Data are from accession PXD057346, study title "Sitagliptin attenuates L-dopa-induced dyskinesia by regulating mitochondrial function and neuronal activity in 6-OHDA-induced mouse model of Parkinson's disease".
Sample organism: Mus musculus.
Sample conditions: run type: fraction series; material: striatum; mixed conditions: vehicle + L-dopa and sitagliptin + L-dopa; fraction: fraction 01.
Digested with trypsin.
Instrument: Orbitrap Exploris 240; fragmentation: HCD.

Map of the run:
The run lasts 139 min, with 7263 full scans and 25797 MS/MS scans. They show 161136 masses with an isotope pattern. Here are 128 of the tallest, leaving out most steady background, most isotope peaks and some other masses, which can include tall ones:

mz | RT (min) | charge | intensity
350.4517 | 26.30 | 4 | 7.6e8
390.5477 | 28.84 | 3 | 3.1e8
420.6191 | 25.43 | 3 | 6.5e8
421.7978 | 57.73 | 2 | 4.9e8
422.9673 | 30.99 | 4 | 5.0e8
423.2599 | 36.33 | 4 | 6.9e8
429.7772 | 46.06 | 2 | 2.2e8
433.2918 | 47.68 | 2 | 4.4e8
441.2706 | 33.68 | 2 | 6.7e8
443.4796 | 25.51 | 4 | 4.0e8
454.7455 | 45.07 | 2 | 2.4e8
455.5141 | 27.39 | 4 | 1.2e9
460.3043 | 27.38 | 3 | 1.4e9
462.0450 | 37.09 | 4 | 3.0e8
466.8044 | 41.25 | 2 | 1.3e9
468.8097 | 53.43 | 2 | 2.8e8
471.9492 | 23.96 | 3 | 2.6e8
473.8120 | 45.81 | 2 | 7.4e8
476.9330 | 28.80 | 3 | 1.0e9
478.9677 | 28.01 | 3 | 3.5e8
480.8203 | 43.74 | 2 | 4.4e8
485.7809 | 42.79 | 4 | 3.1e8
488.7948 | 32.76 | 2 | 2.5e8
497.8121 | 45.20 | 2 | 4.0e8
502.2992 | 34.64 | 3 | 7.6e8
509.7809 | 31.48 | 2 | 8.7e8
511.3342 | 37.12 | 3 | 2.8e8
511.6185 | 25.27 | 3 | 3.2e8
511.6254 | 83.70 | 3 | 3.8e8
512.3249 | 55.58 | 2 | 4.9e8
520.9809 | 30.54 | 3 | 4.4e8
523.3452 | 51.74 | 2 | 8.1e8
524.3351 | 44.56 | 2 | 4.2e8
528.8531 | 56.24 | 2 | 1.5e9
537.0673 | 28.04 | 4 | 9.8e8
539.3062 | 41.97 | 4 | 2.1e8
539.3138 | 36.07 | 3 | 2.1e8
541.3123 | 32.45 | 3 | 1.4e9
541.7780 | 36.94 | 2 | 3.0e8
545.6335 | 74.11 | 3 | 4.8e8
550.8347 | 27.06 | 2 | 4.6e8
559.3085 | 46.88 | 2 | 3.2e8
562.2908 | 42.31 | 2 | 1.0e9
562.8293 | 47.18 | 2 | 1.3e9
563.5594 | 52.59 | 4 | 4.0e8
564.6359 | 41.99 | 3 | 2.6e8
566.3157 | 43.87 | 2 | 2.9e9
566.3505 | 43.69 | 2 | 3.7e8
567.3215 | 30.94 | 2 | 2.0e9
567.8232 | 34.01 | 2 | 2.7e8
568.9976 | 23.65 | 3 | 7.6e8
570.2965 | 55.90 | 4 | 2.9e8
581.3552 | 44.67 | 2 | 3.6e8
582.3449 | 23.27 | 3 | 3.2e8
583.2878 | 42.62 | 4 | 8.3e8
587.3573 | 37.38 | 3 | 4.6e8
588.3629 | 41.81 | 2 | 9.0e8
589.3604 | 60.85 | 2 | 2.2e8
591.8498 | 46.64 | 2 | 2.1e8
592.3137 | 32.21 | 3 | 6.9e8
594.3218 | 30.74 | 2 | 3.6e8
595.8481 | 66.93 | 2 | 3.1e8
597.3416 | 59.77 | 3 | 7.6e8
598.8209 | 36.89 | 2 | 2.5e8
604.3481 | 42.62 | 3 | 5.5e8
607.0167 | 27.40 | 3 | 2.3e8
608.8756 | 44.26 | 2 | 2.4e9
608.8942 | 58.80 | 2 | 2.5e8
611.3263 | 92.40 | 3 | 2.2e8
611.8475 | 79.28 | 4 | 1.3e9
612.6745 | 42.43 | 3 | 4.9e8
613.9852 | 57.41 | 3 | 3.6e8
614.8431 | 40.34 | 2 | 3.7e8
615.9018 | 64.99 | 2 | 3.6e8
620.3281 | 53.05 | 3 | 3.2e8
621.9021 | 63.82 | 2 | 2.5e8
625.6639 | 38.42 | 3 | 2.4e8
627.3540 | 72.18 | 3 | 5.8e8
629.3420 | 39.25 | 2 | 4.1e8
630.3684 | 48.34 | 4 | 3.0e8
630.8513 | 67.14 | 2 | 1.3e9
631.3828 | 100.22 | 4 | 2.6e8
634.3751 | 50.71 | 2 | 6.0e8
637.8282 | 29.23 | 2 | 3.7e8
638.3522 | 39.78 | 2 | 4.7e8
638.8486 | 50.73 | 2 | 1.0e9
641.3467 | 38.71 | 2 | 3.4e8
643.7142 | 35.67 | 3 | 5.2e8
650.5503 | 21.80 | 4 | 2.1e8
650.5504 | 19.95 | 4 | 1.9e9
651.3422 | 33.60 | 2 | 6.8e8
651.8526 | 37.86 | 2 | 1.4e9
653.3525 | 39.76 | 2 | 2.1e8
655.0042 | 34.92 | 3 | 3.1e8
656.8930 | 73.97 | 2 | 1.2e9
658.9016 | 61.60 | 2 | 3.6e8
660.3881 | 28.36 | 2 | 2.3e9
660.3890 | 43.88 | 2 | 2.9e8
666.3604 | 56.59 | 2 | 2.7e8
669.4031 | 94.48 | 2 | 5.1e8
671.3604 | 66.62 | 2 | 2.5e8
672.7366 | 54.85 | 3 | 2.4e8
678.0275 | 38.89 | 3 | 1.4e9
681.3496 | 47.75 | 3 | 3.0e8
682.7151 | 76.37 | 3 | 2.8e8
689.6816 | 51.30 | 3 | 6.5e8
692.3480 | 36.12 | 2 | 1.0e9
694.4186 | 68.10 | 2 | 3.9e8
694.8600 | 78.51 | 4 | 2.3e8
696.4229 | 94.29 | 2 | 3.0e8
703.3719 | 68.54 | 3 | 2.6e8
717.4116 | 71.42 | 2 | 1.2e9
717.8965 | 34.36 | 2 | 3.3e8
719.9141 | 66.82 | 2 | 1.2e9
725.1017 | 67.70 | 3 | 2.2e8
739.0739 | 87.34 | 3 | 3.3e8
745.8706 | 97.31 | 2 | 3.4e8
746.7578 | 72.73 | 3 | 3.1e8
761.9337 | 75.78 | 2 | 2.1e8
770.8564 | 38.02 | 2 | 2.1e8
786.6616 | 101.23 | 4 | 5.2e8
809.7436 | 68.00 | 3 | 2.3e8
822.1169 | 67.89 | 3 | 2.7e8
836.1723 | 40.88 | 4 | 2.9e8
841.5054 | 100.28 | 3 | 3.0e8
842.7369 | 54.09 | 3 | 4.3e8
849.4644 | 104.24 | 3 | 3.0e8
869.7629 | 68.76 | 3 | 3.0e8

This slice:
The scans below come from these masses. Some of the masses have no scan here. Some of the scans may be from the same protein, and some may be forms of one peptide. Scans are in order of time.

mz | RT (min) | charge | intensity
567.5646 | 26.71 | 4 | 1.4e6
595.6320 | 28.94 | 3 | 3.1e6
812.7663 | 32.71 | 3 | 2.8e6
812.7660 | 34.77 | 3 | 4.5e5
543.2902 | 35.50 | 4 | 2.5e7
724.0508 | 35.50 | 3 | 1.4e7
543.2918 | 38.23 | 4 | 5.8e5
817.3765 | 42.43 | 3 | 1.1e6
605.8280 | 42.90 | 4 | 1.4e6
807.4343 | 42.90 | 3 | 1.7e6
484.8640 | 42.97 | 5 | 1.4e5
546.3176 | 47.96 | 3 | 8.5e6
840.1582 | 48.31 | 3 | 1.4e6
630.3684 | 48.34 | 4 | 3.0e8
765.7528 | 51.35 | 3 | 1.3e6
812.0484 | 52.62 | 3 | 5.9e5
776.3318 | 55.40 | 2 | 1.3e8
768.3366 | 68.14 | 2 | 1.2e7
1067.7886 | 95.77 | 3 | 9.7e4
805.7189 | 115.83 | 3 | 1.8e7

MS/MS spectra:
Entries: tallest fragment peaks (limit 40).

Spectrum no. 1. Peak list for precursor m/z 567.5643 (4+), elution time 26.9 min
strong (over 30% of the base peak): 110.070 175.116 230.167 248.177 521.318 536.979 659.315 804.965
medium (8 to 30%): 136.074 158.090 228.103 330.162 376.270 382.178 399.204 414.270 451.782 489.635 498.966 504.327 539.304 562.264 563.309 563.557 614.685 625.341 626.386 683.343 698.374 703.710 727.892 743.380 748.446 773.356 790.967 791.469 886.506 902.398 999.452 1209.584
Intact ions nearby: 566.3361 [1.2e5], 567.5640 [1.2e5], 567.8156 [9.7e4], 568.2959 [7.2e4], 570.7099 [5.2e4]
Assignment: [TMT6plex]-VK[TMT6plex]TDRPLPENPYHSR - 0.99
Protein: NADH dehydrogenase [ubiquinone] 1 alpha subcomplex subunit 8 (Ndufa8, Q9DCJ5)
Ion assignments:
110.070  imm H
136.074  imm Y
158.090  y1-NH3
175.116  y1
230.167  intact tag
330.162  y5++
382.178  y3-NH3
399.204  y3
451.782  b4++
498.966  b9+++
521.318  b5-NH3++
536.979  b10+++
562.264  y4
563.309  parent-NH3++++
563.557  parent-NH3++++ isotope
626.386  b7-NH3++
659.315  y5
683.343  y11++
698.374  b14+++
773.356  y6
804.965  b10++
902.398  y7
999.452  y8
1209.584  y10

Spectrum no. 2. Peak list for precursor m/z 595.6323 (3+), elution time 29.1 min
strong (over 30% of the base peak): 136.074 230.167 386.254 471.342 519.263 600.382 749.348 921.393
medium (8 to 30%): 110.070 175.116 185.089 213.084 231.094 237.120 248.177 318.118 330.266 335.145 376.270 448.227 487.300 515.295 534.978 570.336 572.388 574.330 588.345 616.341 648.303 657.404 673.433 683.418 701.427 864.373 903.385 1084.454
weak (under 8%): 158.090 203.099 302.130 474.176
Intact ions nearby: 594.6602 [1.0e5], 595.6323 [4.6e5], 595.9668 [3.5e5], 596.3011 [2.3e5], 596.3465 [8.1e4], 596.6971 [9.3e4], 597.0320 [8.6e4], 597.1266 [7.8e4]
Assignment: IK[TMT6plex]ETYGDTEAIC[Carbamidomethyl]R - 0.99
Protein: Plasma membrane calcium-transporting ATPase 2 (Atp2b2, Q9R0K7)
Ion assignments:
136.074  imm Y
158.090  y1-NH3
175.116  y1
203.099  ET-CO internal
213.084  ET-H2O internal
230.167  intact tag
231.094  ET internal
302.130  TEA internal
318.118  y2-NH3
335.145  y2
448.227  y3
471.342  b2
487.300  K[TMT6plex]E internal
519.263  y4
570.336  K[TMT6plex]ET-H2O internal
572.388  a3
588.345  K[TMT6plex]ET internal
600.382  b3
648.303  y5
673.433  a4
683.418  b4-H2O
701.427  b4
749.348  y6
864.373  y7
903.385  y8-H2O
921.393  y8
1084.454  y9

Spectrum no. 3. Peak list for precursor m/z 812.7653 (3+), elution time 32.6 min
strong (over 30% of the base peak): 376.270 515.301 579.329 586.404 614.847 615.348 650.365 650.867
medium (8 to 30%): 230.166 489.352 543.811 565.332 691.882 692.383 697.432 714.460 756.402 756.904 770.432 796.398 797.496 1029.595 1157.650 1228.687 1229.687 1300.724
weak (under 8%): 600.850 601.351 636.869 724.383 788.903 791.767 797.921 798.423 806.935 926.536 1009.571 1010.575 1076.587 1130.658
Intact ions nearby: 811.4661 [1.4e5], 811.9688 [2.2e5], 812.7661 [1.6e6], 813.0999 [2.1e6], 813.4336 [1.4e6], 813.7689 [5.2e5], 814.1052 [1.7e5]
Assignment: [TMT6plex]-AK[TMT6plex]QQDGAAAM[Oxidation]EM[Oxidation]QPLK[TMT6plex] - 0.99
Protein: Plasma membrane calcium-transporting ATPase 2 (Atp2b2, Q9R0K7)
Ion assignments:
230.166  intact tag
376.270  y1
489.352  y2
515.301  b5++
543.811  b6++
579.329  b7++
586.404  y3
614.847  b8++
615.348  b8++ isotope
650.365  b9++
650.867  b9++ isotope
697.432  y4-NH3
714.460  y4
797.496  y5-CH4SO
926.536  y6-CH4SO
1029.595  b5
1157.650  b7
1228.687  b8
1229.687  b8 isotope

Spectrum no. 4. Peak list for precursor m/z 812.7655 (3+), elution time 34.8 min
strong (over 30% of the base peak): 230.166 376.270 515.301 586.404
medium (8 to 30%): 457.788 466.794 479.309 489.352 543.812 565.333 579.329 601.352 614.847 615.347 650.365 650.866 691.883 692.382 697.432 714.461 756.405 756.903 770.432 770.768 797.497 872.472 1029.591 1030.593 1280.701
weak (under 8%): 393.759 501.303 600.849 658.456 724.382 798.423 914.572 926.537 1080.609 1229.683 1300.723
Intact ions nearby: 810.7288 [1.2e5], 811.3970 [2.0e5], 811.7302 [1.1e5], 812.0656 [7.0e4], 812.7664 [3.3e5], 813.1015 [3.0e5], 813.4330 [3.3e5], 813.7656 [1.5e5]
Same precursor as scan 3, but 2 min later. Recurring here: that scan's b6++, b7++, b8++, b9++, y1, y2, y3 and y4.
Assignment: [TMT6plex]-AK[TMT6plex]QQDGAAAM[Oxidation]EM[Oxidation]QPLK[TMT6plex] - 0.99
Protein: Plasma membrane calcium-transporting ATPase 2 (Atp2b2, Q9R0K7)
Ion assignments:
230.166  intact tag
376.270  y1
393.759  b3++
457.788  b4++
489.352  y2
515.301  b5++
543.812  b6++
579.329  b7++
586.404  y3
614.847  b8++
615.347  b8++ isotope
650.365  b9++
650.866  b9++ isotope
658.456  b2
697.432  y4-NH3
714.461  y4
797.497  y5-CH4SO
914.572  b4
926.537  y6-CH4SO
1029.591  b5
1030.593  b5 isotope

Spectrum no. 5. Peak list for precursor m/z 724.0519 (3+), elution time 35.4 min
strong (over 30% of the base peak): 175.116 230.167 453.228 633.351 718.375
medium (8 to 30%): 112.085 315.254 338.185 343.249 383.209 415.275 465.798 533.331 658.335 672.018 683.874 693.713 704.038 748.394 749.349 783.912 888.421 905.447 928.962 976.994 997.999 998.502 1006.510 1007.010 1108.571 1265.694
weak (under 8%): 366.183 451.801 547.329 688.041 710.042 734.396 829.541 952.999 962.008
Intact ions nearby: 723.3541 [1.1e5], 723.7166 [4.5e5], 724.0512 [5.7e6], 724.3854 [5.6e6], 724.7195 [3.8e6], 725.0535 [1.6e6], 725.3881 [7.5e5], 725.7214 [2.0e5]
Assignment: [TMT6plex]-IK[TMT6plex]ETYGDTEAIC[Carbamidomethyl]RR - 0.99
Protein: Plasma membrane calcium-transporting ATPase 2 (Atp2b2, Q9R0K7)
Ion assignments:
112.085  imm R-NH3
175.116  y1
230.167  intact tag
315.254  a1
338.185  y5++
343.249  b1
415.275  b3++
453.228  y7++
465.798  b4++
547.329  b5++
633.351  b7++
658.335  y5-NH3
683.874  b8++
718.375  parent-NH3+++
748.394  b9++
783.912  b10++
829.541  b3
888.421  y7-NH3
905.447  y7
1265.694  b7

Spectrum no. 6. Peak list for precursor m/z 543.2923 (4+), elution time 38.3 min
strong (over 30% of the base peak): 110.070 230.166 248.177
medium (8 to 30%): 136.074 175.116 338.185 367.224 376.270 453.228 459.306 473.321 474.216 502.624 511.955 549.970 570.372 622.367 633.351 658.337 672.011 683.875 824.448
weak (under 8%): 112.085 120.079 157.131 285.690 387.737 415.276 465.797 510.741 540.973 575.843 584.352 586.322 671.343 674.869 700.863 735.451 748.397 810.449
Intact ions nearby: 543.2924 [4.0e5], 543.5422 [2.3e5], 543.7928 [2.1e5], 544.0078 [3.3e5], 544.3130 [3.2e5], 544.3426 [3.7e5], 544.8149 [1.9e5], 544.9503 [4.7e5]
Same neutral mass as scan 5, at another charge, but 3 min later. Shared peaks include scan 5's b3++, b4++, b7++, b8++, b9++, y1, y5++ and y7++.
Assignment: [TMT6plex]-IK[TMT6plex]ETYGDTEAIC[Carbamidomethyl]RR - 0.99
Protein: Plasma membrane calcium-transporting ATPase 2 (Atp2b2, Q9R0K7)
Ion assignments:
112.085  imm R-NH3
136.074  imm Y
175.116  y1
230.166  intact tag
338.185  y5++
415.276  b3++
453.228  y7++
465.797  b4++
474.216  y3-NH3
510.741  y8++
575.843  b6++
633.351  b7++
658.337  y5-NH3
674.869  b8-H2O++
683.875  b8++
748.397  b9++

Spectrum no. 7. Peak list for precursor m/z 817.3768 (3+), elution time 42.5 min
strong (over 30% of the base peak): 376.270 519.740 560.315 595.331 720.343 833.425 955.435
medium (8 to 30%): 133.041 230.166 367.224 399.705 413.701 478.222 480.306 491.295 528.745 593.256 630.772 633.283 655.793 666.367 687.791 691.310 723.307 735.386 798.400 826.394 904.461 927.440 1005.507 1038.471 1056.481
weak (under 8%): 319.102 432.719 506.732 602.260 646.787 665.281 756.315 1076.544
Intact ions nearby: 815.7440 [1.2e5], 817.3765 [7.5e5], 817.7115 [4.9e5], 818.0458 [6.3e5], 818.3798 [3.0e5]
Assignment: [TMT6plex]-HLDAC[Carbamidomethyl]ETM[Oxidation]GNATAIC[Carbamidomethyl]S[Dehydrated]DK[TMT6plex] - 0.90
Protein: Plasma membrane calcium-transporting ATPase 2 (Atp2b2, Q9R0K7) (or a close relative)
Ion assignments:
133.041  imm C(cam)
230.166  intact tag
319.102  M[Oxidation]GN internal
367.224  b1
376.270  y1
413.701  b5++
478.222  b6++
480.306  b2
491.295  y2
519.740  b7-H2O++
528.745  b7++
560.315  y3
593.256  b8-H2O++
595.331  b3
602.260  b8++
630.772  b9++
666.367  b4
687.791  b10++
720.343  y4
723.307  b11++
798.400  a5
826.394  b5
833.425  y5
904.461  y6
927.440  a6
955.435  b6
1005.507  y7
1038.471  b7-H2O
1056.481  b7
1076.544  y8

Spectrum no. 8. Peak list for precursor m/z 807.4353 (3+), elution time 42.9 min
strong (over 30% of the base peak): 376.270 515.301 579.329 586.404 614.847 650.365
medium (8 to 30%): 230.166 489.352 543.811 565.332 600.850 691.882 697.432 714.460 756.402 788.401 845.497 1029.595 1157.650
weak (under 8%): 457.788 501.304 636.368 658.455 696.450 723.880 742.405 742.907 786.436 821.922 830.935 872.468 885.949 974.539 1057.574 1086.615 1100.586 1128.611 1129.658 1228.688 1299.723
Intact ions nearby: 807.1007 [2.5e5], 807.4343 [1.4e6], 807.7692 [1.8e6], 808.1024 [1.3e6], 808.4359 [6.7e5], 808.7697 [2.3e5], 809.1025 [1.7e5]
Against scan 3, this peptide measures about 15.99 Da lighter. The peaks in common include that scan's b7++, b8, b8++, b9++, y1, y2, y3 and y4.
Assignment: [TMT6plex]-AK[TMT6plex]QQDGAAAM[Oxidation]EMQPLK[TMT6plex] - 0.99
Protein: Plasma membrane calcium-transporting ATPase 2 (Atp2b2, Q9R0K7)
Ion assignments:
230.166  intact tag
376.270  y1
457.788  b4++
489.352  y2
515.301  b5++
543.811  b6++
579.329  b7++
586.404  y3
614.847  b8++
650.365  b9++
658.455  b2
696.450  y4-H2O
697.432  y4-NH3
714.460  y4
723.880  b10++
788.401  b11++
845.497  y5
974.539  y6
1029.595  b5
1057.574  y7-CH4SO
1086.615  b6
1128.611  y8-CH4SO
1129.658  a7
1157.650  b7
1228.688  b8
1299.723  b9

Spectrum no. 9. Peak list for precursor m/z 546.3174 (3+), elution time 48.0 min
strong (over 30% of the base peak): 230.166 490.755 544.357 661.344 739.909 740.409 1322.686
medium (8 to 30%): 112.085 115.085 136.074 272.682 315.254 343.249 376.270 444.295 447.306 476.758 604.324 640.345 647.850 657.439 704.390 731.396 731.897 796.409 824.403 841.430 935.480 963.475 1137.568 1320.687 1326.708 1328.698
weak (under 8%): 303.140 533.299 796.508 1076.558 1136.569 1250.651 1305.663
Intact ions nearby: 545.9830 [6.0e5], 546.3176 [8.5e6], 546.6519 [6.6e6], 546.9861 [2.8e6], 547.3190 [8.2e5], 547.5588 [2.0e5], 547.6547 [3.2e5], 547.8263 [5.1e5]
Assignment: [TMT6plex]-ITC[Carbamidomethyl]GYRLPAK[TMT6plex] - 0.99
Protein: ADP-ribose glycohydrolase MACROD1 (Macrod1, Q922B1)
Ion assignments:
112.085  imm R-NH3
136.074  imm Y
230.166  intact tag
272.682  y3++
315.254  a1
343.249  b1
376.270  y1
444.295  b2
447.306  y2
490.755  b6++
544.357  y3
604.324  b3
647.850  y9++
657.439  y4
661.344  b4
796.409  a5
796.508  y5-NH3
824.403  b5
963.475  b6-NH3
1076.558  b7-NH3

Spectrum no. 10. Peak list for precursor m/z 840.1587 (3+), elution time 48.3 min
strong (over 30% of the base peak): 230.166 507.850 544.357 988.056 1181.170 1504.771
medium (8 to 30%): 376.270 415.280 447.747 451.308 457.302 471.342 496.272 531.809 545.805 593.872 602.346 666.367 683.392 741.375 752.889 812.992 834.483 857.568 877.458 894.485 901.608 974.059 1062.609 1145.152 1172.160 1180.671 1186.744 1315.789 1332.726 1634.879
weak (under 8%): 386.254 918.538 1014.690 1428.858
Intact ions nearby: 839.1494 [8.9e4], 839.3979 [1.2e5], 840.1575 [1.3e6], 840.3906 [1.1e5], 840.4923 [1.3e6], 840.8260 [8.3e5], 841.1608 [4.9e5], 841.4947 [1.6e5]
Assignment: [TMT6plex]-ARPEPNPVIEGDLK[TMT6plex]PAK[TMT6plex] - 0.99
Protein: NADH dehydrogenase [ubiquinone] 1 alpha subcomplex subunit 8 (Ndufa8, Q9DCJ5)
Ion assignments:
230.166  intact tag
376.270  y1
447.747  b6++
451.308  y4++
457.302  b2
471.342  LK[TMT6plex] internal
496.272  b7++
507.850  y5++
544.357  y3
545.805  b8++
593.872  y7++
602.346  b9++
666.367  b4-NH3
683.392  b4
752.889  b12++
812.992  y11++
834.483  parent-NH3+++
877.458  b6-NH3
894.485  b6
901.608  y4
918.538  y13++
974.059  y14-H2O++
988.056  b14++
1014.690  y5
1186.744  y7
1315.789  y8
1332.726  b10
1428.858  y9
1504.771  b12

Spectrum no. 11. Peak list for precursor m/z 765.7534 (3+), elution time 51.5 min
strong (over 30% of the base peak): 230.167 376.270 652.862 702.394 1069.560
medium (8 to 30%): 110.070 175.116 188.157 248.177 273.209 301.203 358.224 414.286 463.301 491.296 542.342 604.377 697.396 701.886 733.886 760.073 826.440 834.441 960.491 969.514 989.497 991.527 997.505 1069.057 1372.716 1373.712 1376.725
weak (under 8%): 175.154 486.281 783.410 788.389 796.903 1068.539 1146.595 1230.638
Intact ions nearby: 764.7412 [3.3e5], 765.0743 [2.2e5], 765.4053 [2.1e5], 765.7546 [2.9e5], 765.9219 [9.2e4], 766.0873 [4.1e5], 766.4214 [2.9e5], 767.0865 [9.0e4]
Assignment: [TMT6plex]-QQQAK[TMT6plex]FDQC[Carbamidomethyl]VLDK[TMT6plex] - 0.99
Protein: NADH dehydrogenase [ubiquinone] 1 alpha subcomplex subunit 8 (Ndufa8, Q9DCJ5)
Ion assignments:
230.167  intact tag
358.224  b1
376.270  y1
486.281  b2
491.296  y2
604.377  y3
652.862  b7++
760.073  parent-NH3+++
788.389  b9-NH3++
796.903  b9++
960.491  b12++
969.514  y12++
991.527  y6

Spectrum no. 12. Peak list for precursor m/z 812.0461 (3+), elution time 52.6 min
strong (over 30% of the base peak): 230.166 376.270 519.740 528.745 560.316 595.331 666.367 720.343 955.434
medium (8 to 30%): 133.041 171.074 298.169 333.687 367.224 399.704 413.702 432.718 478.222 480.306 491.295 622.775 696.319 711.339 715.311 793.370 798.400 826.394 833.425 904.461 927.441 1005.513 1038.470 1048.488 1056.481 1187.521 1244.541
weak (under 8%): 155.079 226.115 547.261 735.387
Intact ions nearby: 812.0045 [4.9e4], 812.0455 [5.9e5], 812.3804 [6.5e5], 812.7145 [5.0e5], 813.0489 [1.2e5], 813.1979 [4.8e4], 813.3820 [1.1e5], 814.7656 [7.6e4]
Compared with scan 7, this peptide measures about 15.99 Da lighter. Shared peaks include that scan's b7++, y1, y2, y3, y4, y5, y6 and y7. Shifted by that mass, divided by the ion's charge: scan 7's b9++ to 622.775, b11++ to 715.311.
Assignment: [TMT6plex]-HLDAC[Carbamidomethyl]ETMGNATAIC[Carbamidomethyl]S[Dehydrated]DK[TMT6plex] - 0.90
Protein: Plasma membrane calcium-transporting ATPase 2 (Atp2b2, Q9R0K7) (or a close relative)
Ion assignments:
133.041  imm C(cam)
230.166  intact tag
298.169  b3++
333.687  b4++
367.224  b1
376.270  y1
413.702  b5++
478.222  b6++
480.306  b2
491.295  y2
519.740  b7-H2O++
528.745  b7++
560.316  y3
595.331  b3
622.775  b9++
666.367  b4
715.311  b11++
720.343  y4
798.400  a5
826.394  b5
833.425  y5
904.461  y6
927.441  a6
955.434  b6
1005.513  y7
1038.470  b7-H2O
1056.481  b7
1187.521  b8
1244.541  b9

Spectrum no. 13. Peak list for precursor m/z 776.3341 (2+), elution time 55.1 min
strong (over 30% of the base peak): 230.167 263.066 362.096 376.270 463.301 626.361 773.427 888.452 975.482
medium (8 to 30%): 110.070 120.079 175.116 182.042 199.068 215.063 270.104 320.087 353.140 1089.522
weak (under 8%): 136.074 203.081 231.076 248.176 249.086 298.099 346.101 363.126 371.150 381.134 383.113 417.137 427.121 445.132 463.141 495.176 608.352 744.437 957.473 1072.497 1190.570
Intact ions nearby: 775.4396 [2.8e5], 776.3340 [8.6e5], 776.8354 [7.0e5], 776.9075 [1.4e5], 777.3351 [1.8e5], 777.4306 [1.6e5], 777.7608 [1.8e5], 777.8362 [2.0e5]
Assignment: [Acetyl]-GDM[Oxidation]TNSDFYSK[TMT6plex] - 0.99
Protein: Plasma membrane calcium-transporting ATPase 2 (Atp2b2, Q9R0K7)
Ion assignments:
120.079  imm F
136.074  imm Y
215.063  b2
230.167  intact tag
231.076  M[Oxidation]T-H2O internal
249.086  M[Oxidation]T internal
263.066  DM[Oxidation] internal
298.099  b3-CH4SO
362.096  b3
363.126  M[Oxidation]TN internal
376.270  y1
445.132  b4-H2O
463.141  b4
463.301  y2
608.352  y3-H2O
626.361  y3
773.427  y4
888.452  y5
957.473  y6-H2O
975.482  y6
1072.497  y7-NH3
1089.522  y7
1190.570  y8

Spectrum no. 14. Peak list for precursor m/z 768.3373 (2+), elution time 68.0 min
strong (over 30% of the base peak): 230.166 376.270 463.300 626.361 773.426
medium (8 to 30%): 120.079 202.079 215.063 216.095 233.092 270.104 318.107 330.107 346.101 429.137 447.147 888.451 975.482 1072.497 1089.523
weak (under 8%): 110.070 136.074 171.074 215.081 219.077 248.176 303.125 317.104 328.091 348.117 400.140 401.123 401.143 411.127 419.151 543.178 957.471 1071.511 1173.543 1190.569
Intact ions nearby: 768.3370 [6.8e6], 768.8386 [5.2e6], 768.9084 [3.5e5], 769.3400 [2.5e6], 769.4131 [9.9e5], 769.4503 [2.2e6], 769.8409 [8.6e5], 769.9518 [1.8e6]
Against scan 13, this peptide measures about 15.99 Da lighter. Recurring here: that scan's y1, y2, y3, y4, y5, y6, y7 and y8. Moved by the same mass: that scan's b3 to 346.101, b4 to 447.147.
Assignment: [Acetyl]-GDMTNSDFYSK[TMT6plex] - 0.99
Protein: Plasma membrane calcium-transporting ATPase 2 (Atp2b2, Q9R0K7)
Ion assignments:
120.079  imm F
136.074  imm Y
202.079  NS internal
215.063  b2
215.081  MT-H2O internal
216.095  TN internal
230.166  intact tag
233.092  MT internal
303.125  TNS internal
317.104  NSD internal
318.107  a3
328.091  b3-H2O
330.107  DMT-H2O internal
346.101  b3
348.117  DMT internal
376.270  y1
419.151  a4
429.137  b4-H2O
447.147  b4
463.300  y2
543.178  b5-H2O
626.361  y3
773.426  y4
888.451  y5
957.471  y6-H2O
975.482  y6
1071.511  y7-H2O
1072.497  y7-NH3
1089.523  y7
1173.543  y8-NH3
1190.569  y8

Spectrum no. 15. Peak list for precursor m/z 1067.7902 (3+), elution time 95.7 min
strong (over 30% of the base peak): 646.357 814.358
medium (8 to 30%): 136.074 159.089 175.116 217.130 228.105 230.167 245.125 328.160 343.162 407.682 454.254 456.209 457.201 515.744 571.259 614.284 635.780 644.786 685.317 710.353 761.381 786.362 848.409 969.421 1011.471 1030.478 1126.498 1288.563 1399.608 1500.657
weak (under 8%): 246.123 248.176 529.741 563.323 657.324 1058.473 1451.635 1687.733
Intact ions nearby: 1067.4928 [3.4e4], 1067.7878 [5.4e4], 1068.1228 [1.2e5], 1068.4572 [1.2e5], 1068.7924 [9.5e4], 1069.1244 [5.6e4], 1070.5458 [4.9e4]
Assignment: [TMT6plex]-SHC[Carbamidomethyl]AEPFTEYWTC[Carbamidomethyl]LDYSN[Deamidated]M[Oxidation]QLFR - 0.95
Protein: NADH dehydrogenase [ubiquinone] 1 alpha subcomplex subunit 8 (Ndufa8, Q9DCJ5)
Ion assignments:
136.074  imm Y
159.089  imm W
175.116  y1
217.130  PF-CO internal
230.167  intact tag
245.125  PF internal
343.162  b4++
407.682  b5++
454.254  b2
456.209  b6++
529.741  b7++
563.323  y4
571.259  b8-H2O++
614.284  b3
635.780  b9-H2O++
644.786  b9++
646.357  y5-CH4SO
657.324  a4
685.317  b4
710.353  y5
761.381  y6-CH4SO
786.362  a5
814.358  b5
848.409  y7-CH4SO
1011.471  y8-CH4SO
1030.478  a7
1058.473  b7
1126.498  y9-CH4SO
1288.563  b9
1399.608  y11-CH4SO
1451.635  b10
1500.657  y12-CH4SO

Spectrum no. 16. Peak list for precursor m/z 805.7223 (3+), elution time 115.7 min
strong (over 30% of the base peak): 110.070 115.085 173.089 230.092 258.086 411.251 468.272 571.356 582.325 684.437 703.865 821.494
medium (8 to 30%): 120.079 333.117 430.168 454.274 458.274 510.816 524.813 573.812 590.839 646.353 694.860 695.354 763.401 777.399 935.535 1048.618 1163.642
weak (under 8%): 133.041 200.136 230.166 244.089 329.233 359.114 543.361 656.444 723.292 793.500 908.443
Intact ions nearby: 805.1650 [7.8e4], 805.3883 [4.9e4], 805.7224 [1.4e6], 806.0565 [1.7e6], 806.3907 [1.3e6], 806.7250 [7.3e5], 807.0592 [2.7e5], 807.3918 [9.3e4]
Assignment: [TMT6plex]-VELLHNIDQDFFDGLPC[Carbamidomethyl]PG - 0.99
Protein: Arylsulfatase B (Arsb, P50429)
Ion assignments:
110.070  imm H
120.079  imm F
133.041  imm C(cam)
173.089  y2
230.092  PC[Carbamidomethyl]-CO internal
230.166  intact tag
244.089  DQ internal
258.086  PC[Carbamidomethyl] internal
329.233  b1
333.117  y3
359.114  DQD internal
411.251  b5++
430.168  y4
458.274  b2
468.272  b6++
524.813  b7++
543.361  a3
571.356  b3
573.812  b8-NH3++
582.325  b8++
646.353  b9++
656.444  a4
684.437  b4
694.860  b10-H2O++
695.354  b10-NH3++
703.865  b10++
777.399  b11++
793.500  a5
821.494  b5
908.443  b13++
935.535  b6
1048.618  b7
1163.642  b8

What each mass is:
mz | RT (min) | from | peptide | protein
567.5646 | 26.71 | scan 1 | [TMT6plex]-VK[TMT6plex]TDRPLPENPYHSR | Ndufa8
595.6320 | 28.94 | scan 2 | IK[TMT6plex]ETYGDTEAIC[Carbamidomethyl]R | Atp2b2
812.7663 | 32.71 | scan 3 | [TMT6plex]-AK[TMT6plex]QQDGAAAM[Oxidation]EM[Oxidation]QPLK[TMT6plex] | Atp2b2
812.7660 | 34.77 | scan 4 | [TMT6plex]-AK[TMT6plex]QQDGAAAM[Oxidation]EM[Oxidation]QPLK[TMT6plex] | Atp2b2
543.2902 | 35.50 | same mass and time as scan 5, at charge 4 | [TMT6plex]-IK[TMT6plex]ETYGDTEAIC[Carbamidomethyl]RR | Atp2b2
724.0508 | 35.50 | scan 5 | [TMT6plex]-IK[TMT6plex]ETYGDTEAIC[Carbamidomethyl]RR | Atp2b2
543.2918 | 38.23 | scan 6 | [TMT6plex]-IK[TMT6plex]ETYGDTEAIC[Carbamidomethyl]RR | Atp2b2
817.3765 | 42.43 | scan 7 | [TMT6plex]-HLDAC[Carbamidomethyl]ETM[Oxidation]GNATAIC[Carbamidomethyl]S[Dehydrated]DK[TMT6plex] | Atp2b2 (or a close relative)
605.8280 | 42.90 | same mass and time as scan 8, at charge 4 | [TMT6plex]-AK[TMT6plex]QQDGAAAM[Oxidation]EMQPLK[TMT6plex] | Atp2b2
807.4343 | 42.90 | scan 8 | [TMT6plex]-AK[TMT6plex]QQDGAAAM[Oxidation]EMQPLK[TMT6plex] | Atp2b2
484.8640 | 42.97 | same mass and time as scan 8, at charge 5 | [TMT6plex]-AK[TMT6plex]QQDGAAAM[Oxidation]EMQPLK[TMT6plex] | Atp2b2
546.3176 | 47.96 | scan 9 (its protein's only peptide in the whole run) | [TMT6plex]-ITC[Carbamidomethyl]GYRLPAK[TMT6plex] | Macrod1 (rests on one peptide)
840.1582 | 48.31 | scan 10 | [TMT6plex]-ARPEPNPVIEGDLK[TMT6plex]PAK[TMT6plex] | Ndufa8
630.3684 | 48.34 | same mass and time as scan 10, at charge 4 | [TMT6plex]-ARPEPNPVIEGDLK[TMT6plex]PAK[TMT6plex] | Ndufa8
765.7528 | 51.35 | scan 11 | [TMT6plex]-QQQAK[TMT6plex]FDQC[Carbamidomethyl]VLDK[TMT6plex] | Ndufa8
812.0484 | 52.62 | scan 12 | [TMT6plex]-HLDAC[Carbamidomethyl]ETMGNATAIC[Carbamidomethyl]S[Dehydrated]DK[TMT6plex] | Atp2b2 (or a close relative)
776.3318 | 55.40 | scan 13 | [Acetyl]-GDM[Oxidation]TNSDFYSK[TMT6plex] | Atp2b2
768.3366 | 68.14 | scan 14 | [Acetyl]-GDMTNSDFYSK[TMT6plex] | Atp2b2
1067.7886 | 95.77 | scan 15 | [TMT6plex]-SHC[Carbamidomethyl]AEPFTEYWTC[Carbamidomethyl]LDYSN[Deamidated]M[Oxidation]QLFR | Ndufa8
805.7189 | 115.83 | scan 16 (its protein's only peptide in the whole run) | [TMT6plex]-VELLHNIDQDFFDGLPC[Carbamidomethyl]PG | Arsb (rests on one peptide)

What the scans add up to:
- Scans 1, 10, 11 and 15: 4 peptides of NADH dehydrogenase [ubiquinone] 1 alpha subcomplex subunit 8 (Ndufa8, Q9DCJ5). These scans cover residues 76-98, 102-114 and 131-162 of its 172 residues.
- Scans 2, 3, 4, 5, 6, 7, 8, 12, 13 and 14: 5 peptides of Plasma membrane calcium-transporting ATPase 2 (Atp2b2, Q9R0K7). These scans cover residues 2-12, 46-59, 303-318 and 438-455 of its 1198 residues. 1 of the peptides could also come from a close relative.